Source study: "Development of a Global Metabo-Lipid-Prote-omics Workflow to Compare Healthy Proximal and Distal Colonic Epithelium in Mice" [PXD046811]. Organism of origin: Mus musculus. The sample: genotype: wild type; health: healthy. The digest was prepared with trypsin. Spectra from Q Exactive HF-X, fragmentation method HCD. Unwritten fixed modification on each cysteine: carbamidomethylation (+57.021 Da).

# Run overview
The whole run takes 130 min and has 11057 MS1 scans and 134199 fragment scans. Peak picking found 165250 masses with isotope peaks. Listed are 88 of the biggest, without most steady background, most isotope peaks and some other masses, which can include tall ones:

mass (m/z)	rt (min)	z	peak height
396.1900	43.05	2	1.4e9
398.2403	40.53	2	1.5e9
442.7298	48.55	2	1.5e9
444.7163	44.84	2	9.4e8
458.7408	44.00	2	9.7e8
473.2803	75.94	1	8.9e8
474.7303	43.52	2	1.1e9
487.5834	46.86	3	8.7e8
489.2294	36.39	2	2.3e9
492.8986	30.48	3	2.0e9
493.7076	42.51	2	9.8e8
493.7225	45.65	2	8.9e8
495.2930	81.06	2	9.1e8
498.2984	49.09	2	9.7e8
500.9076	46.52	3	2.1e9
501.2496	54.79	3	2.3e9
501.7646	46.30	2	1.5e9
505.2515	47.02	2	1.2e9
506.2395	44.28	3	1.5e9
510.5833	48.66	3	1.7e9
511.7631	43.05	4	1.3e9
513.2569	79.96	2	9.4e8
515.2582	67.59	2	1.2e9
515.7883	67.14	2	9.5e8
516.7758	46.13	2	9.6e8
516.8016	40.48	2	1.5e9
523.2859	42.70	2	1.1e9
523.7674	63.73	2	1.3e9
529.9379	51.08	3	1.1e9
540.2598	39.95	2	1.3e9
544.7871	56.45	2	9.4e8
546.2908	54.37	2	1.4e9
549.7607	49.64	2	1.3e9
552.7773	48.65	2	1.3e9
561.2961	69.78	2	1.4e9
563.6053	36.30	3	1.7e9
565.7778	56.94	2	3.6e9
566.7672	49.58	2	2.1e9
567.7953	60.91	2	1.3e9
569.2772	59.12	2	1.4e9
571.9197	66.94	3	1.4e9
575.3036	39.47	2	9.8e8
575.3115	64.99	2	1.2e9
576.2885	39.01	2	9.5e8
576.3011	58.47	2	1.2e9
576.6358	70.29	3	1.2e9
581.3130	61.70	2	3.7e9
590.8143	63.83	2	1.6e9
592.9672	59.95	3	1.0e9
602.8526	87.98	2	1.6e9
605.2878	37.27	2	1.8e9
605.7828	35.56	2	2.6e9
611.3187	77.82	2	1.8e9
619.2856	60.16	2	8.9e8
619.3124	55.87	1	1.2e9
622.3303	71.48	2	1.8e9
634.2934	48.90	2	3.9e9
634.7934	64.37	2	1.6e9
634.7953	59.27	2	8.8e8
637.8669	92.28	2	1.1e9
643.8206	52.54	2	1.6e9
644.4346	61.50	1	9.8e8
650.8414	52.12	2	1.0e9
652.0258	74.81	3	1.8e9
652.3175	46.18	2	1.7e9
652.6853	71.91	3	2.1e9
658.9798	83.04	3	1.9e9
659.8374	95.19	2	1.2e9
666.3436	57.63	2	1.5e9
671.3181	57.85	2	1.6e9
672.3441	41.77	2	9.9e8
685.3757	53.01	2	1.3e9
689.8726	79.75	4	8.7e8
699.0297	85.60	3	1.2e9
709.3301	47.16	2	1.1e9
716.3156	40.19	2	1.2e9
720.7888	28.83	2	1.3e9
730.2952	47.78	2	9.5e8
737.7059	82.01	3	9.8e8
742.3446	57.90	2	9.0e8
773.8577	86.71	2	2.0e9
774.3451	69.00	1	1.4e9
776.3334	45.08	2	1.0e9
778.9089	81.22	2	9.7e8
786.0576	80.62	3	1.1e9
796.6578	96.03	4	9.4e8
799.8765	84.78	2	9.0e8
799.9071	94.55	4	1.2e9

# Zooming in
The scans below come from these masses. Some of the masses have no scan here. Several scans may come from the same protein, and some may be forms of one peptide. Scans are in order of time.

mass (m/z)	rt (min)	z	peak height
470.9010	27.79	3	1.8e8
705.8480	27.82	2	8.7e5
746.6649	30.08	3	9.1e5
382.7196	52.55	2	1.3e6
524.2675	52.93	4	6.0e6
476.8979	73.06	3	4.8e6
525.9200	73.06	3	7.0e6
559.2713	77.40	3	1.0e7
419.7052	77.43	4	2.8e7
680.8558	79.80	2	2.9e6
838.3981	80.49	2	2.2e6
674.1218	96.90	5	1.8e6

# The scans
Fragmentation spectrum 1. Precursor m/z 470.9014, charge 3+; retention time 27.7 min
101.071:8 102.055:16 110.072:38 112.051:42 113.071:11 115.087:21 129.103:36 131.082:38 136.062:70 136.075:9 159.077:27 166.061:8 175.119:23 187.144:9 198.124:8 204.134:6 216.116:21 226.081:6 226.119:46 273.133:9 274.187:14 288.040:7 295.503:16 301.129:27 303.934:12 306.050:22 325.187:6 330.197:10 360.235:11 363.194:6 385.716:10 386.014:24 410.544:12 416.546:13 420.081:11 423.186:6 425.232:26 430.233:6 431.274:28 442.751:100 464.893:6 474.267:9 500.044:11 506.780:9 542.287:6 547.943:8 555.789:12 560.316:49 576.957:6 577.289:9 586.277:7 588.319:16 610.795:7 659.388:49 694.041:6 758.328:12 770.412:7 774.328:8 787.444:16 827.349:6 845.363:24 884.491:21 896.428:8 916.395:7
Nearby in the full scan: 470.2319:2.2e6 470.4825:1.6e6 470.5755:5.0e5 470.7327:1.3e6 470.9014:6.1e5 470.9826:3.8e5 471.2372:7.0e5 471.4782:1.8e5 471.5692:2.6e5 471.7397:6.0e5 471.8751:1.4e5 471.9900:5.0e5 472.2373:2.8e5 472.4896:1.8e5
Peak identities:
y1 +R 175.119
y2 +V 274.187
y4 +AE 474.267
y5 +N 588.319
y6 2+ +H 363.194
y8 +NG 896.428
y10 2+ +TI 555.789
y11 3+ +H 416.546
b2 +YH 301.129
a2 273.133
precursor-H2O 3+ 464.893
imm E 102.055
imm H 110.072
imm Y 136.075
Possible peptides:
1. YHTINGHNAEVR (confidence 99%)
Source protein: Heterogeneous nuclear ribonucleoproteins A2/B1 (Hnrnpa2b1, O88569)

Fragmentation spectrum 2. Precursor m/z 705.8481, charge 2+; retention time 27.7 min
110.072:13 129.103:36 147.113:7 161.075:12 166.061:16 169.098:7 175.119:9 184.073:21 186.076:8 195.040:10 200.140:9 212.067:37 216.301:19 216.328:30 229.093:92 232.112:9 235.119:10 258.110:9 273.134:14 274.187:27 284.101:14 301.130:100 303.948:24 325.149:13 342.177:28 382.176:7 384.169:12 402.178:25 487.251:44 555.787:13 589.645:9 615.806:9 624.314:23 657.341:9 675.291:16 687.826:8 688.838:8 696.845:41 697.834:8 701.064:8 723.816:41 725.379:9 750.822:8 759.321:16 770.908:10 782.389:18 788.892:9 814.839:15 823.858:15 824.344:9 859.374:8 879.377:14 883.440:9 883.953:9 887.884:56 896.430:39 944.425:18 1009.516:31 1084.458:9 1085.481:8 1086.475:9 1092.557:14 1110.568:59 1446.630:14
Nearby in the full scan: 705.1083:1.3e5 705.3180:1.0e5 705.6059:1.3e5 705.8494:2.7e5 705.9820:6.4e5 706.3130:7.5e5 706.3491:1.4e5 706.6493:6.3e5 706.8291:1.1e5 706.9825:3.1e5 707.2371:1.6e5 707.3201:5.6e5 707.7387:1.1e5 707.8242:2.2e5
The same neutral mass as scan 1, in a different charge state and at about the same time. Shared peaks include that scan's b2, y1, y2, y8 and y10 2+.
Peak identities:
y1 +R 175.119
y2 +V 274.187
y6 725.379
y7 +G 782.389
y8 +N 896.430
y9 +I 1009.516
y10 +T 1110.568
y10 2+ 555.787
y11 2+ +H 624.314
b2 +YH 301.130
b3 +T 402.178
y10-H2O 1092.557
y11-NH3 2+ 615.806
b3-H2O 384.169
a2 273.134
precursor-H2O 2+ 696.845
imm H 110.072
Possible peptides:
1. YHTINGHNAEVR (confidence 99%)
Source protein: Heterogeneous nuclear ribonucleoproteins A2/B1 (Hnrnpa2b1, O88569)

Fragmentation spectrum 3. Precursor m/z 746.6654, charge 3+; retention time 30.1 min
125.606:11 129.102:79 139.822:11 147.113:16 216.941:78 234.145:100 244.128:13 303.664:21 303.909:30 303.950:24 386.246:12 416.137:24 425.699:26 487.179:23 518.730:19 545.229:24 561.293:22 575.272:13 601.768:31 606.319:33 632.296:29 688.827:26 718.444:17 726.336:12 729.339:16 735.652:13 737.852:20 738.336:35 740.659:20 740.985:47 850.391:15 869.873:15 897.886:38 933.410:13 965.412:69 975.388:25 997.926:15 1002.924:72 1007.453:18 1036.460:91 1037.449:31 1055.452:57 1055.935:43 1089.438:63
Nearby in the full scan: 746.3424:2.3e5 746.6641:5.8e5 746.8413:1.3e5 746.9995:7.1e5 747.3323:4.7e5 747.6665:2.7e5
Peak identities:
y1 +K 147.113
y2 +S 234.145
y5 +TRD 606.319
y5 2+ 303.664
y7 +ED 850.391
y7 2+ 425.699
y8 +D 965.412
y9 +A 1036.460
y9 2+ 518.730
y10 2+ +L 575.272
y11 2+ +N 632.296
y18 2+ 897.886
y19 2+ +A 933.410
y20 2+ +E 997.926
y21 2+ +D 1055.452
b2 +KD 244.128
b11 975.388
b12 +N 1089.438
b12 2+ 545.229
b13 2+ +L 601.768
b20 2+ 1002.924
y1-H2O 129.102
precursor-H2O 3+ 740.659
precursor-NH3 3+ 740.985
Possible peptides:
1. KDEAGSSGAGDNLADEDTRDSK (confidence 99%)
Source protein: Protein FAM83H (Fam83h, Q148V8)

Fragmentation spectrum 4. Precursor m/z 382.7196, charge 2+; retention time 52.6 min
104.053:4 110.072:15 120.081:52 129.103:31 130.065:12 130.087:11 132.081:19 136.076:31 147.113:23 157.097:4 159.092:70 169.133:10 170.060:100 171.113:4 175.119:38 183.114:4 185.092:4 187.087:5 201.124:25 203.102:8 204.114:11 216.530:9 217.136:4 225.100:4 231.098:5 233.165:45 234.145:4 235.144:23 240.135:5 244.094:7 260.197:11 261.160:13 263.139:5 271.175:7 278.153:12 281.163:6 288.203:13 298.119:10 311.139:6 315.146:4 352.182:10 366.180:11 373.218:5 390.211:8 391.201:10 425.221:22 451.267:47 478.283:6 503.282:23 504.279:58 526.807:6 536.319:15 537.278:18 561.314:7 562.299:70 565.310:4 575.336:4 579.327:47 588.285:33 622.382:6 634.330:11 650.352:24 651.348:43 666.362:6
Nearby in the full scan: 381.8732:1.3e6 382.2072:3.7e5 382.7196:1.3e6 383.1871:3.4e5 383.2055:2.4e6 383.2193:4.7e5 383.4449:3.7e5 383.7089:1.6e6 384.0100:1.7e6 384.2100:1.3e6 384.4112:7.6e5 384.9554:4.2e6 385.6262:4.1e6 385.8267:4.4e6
Peak identities:
y1 +K 147.113
y2 +I 260.197
y5 +GGE 503.282
y6 +F 650.352
b2 +IF 261.160
y1-H2O 129.103
y1-NH3 130.087
a2 233.165
precursor-H2O 2+ 373.218
imm F 120.081
Possible peptides:
1. IFGGEIK isolated at M+1 (confidence 25%)
2. (+43.01)-FTVLGGK (confidence 15%)
Source protein: Protein disulfide-isomerase (P4hb, P09103), if the peptide is right

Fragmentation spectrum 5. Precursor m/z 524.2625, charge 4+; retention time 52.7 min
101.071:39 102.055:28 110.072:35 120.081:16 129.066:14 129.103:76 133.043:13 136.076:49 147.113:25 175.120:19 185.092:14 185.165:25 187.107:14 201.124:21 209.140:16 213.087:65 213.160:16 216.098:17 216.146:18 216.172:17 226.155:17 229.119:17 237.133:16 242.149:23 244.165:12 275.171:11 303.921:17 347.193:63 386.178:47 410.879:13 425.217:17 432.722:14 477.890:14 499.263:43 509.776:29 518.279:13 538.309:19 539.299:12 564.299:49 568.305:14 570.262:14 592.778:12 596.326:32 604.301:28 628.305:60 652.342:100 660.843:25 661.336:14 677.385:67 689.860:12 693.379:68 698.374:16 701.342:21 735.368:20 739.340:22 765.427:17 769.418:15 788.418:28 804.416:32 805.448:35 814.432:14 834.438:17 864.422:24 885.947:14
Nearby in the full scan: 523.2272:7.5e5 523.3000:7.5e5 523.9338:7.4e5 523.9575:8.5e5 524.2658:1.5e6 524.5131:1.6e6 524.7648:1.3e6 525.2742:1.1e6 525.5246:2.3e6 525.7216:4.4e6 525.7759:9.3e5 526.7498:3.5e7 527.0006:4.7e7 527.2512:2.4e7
Peak identities:
y1 +R 175.120
y5 539.299
y6 +G 596.326
y7 +P 693.379
y7 2+ 347.193
y10 2+ +PDL 509.776
y12 3+ +PD 410.879
b2 +PK 226.155
b7 735.368
imm E 102.055
imm H 110.072
Possible peptides:
1. PKPEPDAEPDPDLPGGGLHR (confidence 90%)
Source protein: Zinc finger protein 593 (Znf593, Q9DB42)

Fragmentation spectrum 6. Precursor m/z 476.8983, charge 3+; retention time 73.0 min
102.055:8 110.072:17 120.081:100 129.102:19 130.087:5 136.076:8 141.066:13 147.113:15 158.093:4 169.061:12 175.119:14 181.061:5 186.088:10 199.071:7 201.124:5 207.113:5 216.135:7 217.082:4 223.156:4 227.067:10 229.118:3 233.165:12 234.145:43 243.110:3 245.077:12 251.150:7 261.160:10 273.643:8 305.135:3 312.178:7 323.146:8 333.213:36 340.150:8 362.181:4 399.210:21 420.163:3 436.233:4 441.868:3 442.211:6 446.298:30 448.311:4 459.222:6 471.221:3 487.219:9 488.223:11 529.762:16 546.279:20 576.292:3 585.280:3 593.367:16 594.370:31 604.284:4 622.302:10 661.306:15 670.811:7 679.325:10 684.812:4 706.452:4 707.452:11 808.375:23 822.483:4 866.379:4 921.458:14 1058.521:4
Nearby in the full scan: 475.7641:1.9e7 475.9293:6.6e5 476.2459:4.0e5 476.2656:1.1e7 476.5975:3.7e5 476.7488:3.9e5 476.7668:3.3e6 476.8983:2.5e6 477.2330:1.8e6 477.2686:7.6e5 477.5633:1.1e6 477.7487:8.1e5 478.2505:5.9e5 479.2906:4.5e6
Peak identities:
y1 +R 175.119
y2 +H 312.178
y3 +S 399.210
y4 +F 546.279
y4 2+ 273.643
y5 +D 661.306
y6 +F 808.375
y7 +L 921.458
y8 +H 1058.521
y8 2+ 529.762
y10 2+ +GQ 622.302
y11 2+ +N 679.325
b2 +AN 186.088
b3 +G 243.110
b8 2+ 442.211
y9-NH3 2+ 585.280
y11-NH3 2+ 670.811
b2-NH3 169.061
b6-NH3 604.284
b8-NH3 866.379
a2 158.093
precursor-NH3 3+ 471.221
internal HL-CO 223.156
internal LF-CO 233.165
internal HL 251.150
internal LF 261.160
internal GQH 323.146
internal GQHL 436.233
imm H 110.072
imm F 120.081
Possible peptides:
1. ANGQHLFDFSHR (confidence 99%)
Source protein: Galectin-4 (Lgals4, Q8K419)

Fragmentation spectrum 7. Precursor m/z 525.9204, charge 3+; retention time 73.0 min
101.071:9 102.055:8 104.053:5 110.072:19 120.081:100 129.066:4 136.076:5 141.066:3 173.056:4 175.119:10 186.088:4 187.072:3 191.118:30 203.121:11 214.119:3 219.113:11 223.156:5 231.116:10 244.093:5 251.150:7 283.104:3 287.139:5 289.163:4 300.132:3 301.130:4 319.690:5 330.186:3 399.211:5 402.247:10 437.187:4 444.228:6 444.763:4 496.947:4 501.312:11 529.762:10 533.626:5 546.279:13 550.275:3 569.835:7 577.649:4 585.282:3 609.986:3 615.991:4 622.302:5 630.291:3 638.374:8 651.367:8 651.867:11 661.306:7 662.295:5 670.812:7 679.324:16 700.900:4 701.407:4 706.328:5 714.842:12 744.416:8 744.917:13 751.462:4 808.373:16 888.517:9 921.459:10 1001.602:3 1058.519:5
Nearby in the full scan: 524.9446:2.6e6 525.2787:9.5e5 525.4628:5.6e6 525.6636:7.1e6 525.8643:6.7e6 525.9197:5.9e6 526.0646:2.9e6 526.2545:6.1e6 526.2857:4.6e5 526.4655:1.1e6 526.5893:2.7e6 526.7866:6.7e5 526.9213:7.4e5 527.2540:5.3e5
Relative to scan 6, this peptide measures about 147.07 Da heavier. The two peak together, so the shorter may have broken off the longer in the ion source. Recurring here: scan 6's y4, y5, y6, y7, y8, y8 2+, y10 2+ and y11 2+.
Peak identities:
y1 +R 175.119
y3 +SH 399.211
y4 +F 546.279
y5 +D 661.306
y6 +F 808.373
y7 +L 921.459
y8 +H 1058.519
y8 2+ 529.762
y10 2+ +GQ 622.302
y11 2+ +N 679.324
y12 2+ +A 714.842
b2 +FA 219.113
y9-NH3 2+ 585.282
y11-NH3 2+ 670.812
y12-NH3 2+ 706.328
a2 191.118
internal AN 186.088
internal HL-CO 223.156
internal HL 251.150
internal NGQ 300.132
internal NGQH 437.187
imm Q 101.071
imm H 110.072
imm F 120.081
Possible peptides:
1. FANGQHLFDFSHR (confidence 99%)
Source protein: Galectin-4 (Lgals4, Q8K419)

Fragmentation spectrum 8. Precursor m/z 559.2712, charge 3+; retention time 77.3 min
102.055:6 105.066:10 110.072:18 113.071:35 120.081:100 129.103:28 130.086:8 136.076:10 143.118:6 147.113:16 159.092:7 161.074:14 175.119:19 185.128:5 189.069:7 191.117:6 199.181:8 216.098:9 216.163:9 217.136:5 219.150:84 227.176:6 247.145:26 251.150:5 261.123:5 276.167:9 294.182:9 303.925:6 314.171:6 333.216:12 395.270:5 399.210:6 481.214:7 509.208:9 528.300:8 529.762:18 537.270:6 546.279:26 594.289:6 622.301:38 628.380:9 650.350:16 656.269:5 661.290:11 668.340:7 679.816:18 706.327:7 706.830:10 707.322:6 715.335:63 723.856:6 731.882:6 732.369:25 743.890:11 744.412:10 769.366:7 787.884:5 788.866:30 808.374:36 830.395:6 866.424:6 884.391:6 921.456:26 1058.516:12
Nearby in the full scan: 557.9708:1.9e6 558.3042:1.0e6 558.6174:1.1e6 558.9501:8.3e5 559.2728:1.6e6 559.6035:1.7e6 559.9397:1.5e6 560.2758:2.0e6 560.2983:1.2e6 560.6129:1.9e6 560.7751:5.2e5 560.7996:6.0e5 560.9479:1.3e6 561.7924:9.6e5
Against scan 7, this peptide measures about 100.05 Da heavier. Shared peaks include scan 7's y1, y3, y4, y6, y7, y8, y8 2+ and y10 2+.
Peak identities:
y1 +R 175.119
y3 +SH 399.210
y4 +F 546.279
y6 +FD 808.374
y7 +L 921.456
y8 +H 1058.516
y8 2+ 529.762
y10 2+ +GQ 622.301
y11 2+ +N(+0.98) 679.816
y12 2+ +A 715.335
y13 2+ +F 788.866
b2 +VF 247.145
y12-H2O 2+ 706.327
a2 219.150
internal HL 251.150
imm H 110.072
imm F 120.081
y12-H2O 2+ 13C 706.830
Possible peptides:
1. VFAN(+0.98)GQHLFDFSHR (confidence 99%)
Source protein: Galectin-4 (Lgals4, Q8K419)

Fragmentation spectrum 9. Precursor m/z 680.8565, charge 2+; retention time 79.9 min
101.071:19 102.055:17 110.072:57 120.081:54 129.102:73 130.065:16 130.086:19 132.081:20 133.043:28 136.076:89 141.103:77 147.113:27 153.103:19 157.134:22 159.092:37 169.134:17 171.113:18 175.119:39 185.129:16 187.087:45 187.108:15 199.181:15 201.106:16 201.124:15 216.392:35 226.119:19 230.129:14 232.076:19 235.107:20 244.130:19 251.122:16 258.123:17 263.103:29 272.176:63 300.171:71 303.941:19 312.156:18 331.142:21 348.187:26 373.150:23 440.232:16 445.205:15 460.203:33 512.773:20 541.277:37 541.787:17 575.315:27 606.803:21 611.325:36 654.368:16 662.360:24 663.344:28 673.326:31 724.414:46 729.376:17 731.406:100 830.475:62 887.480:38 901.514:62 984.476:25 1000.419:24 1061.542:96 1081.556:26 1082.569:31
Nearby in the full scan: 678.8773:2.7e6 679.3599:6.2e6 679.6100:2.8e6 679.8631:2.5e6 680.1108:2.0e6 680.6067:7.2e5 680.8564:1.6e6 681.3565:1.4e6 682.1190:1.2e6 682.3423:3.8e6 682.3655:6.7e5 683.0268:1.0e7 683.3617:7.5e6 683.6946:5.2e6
Peak identities:
y1 +K 147.113
y4 +SGG 348.187
y6 +NL 575.315
y8 +GV 731.406
y9 +V 830.475
y10 +A 901.514
y11 +C 1061.542
b2 +LW 300.171
b3 +C 460.203
y1-H2O 129.102
y1-NH3 130.086
y2-NH3 187.108
y3-NH3 244.130
a2 272.176
internal CAV 331.142
imm C(cam) 133.043
imm W 159.092
Possible peptides:
1. LWCAVGVNLSGGK (confidence 99%)
Source protein: C-Jun-amino-terminal kinase-interacting protein 4 (Spag9, Q58A65)

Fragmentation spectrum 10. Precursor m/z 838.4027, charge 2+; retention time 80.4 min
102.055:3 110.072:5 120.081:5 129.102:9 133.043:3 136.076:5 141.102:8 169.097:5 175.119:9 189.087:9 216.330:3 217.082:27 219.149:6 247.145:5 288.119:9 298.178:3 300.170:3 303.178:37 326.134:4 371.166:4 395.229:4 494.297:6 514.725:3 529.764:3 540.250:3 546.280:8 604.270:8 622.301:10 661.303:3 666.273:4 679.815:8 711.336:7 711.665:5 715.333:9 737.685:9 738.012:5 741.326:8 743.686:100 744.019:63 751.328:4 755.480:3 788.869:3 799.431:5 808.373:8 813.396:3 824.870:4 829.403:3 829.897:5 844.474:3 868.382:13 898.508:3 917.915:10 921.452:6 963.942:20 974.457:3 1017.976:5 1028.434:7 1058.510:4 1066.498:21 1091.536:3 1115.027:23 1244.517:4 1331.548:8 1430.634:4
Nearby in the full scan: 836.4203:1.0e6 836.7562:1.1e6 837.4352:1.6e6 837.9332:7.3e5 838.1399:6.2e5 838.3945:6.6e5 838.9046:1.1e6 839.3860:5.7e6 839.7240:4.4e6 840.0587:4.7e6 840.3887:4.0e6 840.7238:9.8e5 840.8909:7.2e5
The same neutral mass as scan 8, at another charge, but 3 min later. Shared peaks include that scan's y6, y7, y8, y8 2+, y10 2+, y11 2+, y12 2+ and y13 2+.
Peak identities:
y1 +R 175.119
y4 +FSH 546.280
y5 +D 661.303
y6 +F 808.373
y7 +L 921.452
y8 +H 1058.510
y8 2+ 529.764
y10 2+ +GQ 622.301
y11 2+ +N(+0.98) 679.815
y12 2+ +A 715.333
y13 2+ +F 788.869
b2 +VF 247.145
b3-H2O 300.170
a2 219.149
precursor-H2O 2+ 829.403
precursor-NH3 2+ 829.897
imm H 110.072
imm F 120.081
Possible peptides:
1. VFAN(+0.98)GQHLFDFSHR (confidence 99%)
Source protein: Galectin-4 (Lgals4, Q8K419)

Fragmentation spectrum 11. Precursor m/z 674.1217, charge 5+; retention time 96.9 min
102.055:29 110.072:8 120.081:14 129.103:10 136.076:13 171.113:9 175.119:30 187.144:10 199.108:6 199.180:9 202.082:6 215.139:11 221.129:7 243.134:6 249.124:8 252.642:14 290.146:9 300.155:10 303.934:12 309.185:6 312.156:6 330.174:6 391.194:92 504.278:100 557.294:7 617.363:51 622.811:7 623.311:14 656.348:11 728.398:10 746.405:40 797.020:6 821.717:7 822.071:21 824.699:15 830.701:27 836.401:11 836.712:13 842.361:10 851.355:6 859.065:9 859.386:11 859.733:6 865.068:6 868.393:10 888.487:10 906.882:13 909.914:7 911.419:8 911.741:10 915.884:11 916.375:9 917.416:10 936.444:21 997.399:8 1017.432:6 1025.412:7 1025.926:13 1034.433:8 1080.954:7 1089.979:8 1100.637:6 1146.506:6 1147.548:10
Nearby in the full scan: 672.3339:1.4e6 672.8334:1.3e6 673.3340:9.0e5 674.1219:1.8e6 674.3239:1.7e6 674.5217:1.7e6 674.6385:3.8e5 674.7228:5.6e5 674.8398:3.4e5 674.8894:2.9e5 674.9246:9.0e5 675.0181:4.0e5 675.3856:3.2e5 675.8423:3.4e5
Peak identities:
y1 +R 175.119
y2 +D 290.146
y3 +T 391.194
y4 +I 504.278
y4 2+ 252.642
y5 +I 617.363
y5 2+ 309.185
y6 +E 746.405
b13 2+ 851.355
b14 2+ +E 915.884
b16 2+ +YG 1025.926
b17 2+ +K 1089.979
b18 2+ +I 1146.506
b20 3+ +DT 836.712
b22 3+ +IE 917.416
y6-H2O 728.398
b13-H2O 2+ 842.361
b14-H2O 2+ 906.882
a1 102.055
internal TI-CO 187.144
internal TI 215.139
internal IE 243.134
imm H 110.072
imm F 120.081
imm Y 136.076
Possible peptides:
1. EDTEEHHLRDYFEEYGKIDTIEIITDR (confidence 99%)
Source protein: Heterogeneous nuclear ribonucleoproteins A2/B1 (Hnrnpa2b1, O88569)

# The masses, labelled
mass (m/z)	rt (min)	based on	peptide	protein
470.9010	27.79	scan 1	YHTINGHNAEVR	Hnrnpa2b1
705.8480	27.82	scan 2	YHTINGHNAEVR	Hnrnpa2b1
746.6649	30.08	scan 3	KDEAGSSGAGDNLADEDTRDSK	Fam83h
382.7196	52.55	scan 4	IFGGEIK isolated at M+1 (only a guess)	P4hb, if the peptide is right
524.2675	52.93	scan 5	PKPEPDAEPDPDLPGGGLHR	Znf593
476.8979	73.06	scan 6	ANGQHLFDFSHR	Lgals4
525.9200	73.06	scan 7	FANGQHLFDFSHR	Lgals4
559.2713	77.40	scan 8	VFAN(+0.98)GQHLFDFSHR	Lgals4
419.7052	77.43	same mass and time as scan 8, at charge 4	VFAN(+0.98)GQHLFDFSHR	Lgals4
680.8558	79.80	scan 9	LWCAVGVNLSGGK	Spag9
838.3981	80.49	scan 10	VFAN(+0.98)GQHLFDFSHR	Lgals4
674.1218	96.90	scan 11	EDTEEHHLRDYFEEYGKIDTIEIITDR	Hnrnpa2b1

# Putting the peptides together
- Scans 1, 2 and 11: 2 peptides of Heterogeneous nuclear ribonucleoproteins A2/B1 (Hnrnpa2b1, O88569). These scans cover residues 121-147 and 174-185 of its 353 residues.
- Scans 6, 7, 8 and 10: 3 peptides of Galectin-4 (Lgals4, Q8K419). These scans cover residues 290-303 of its 326 residues.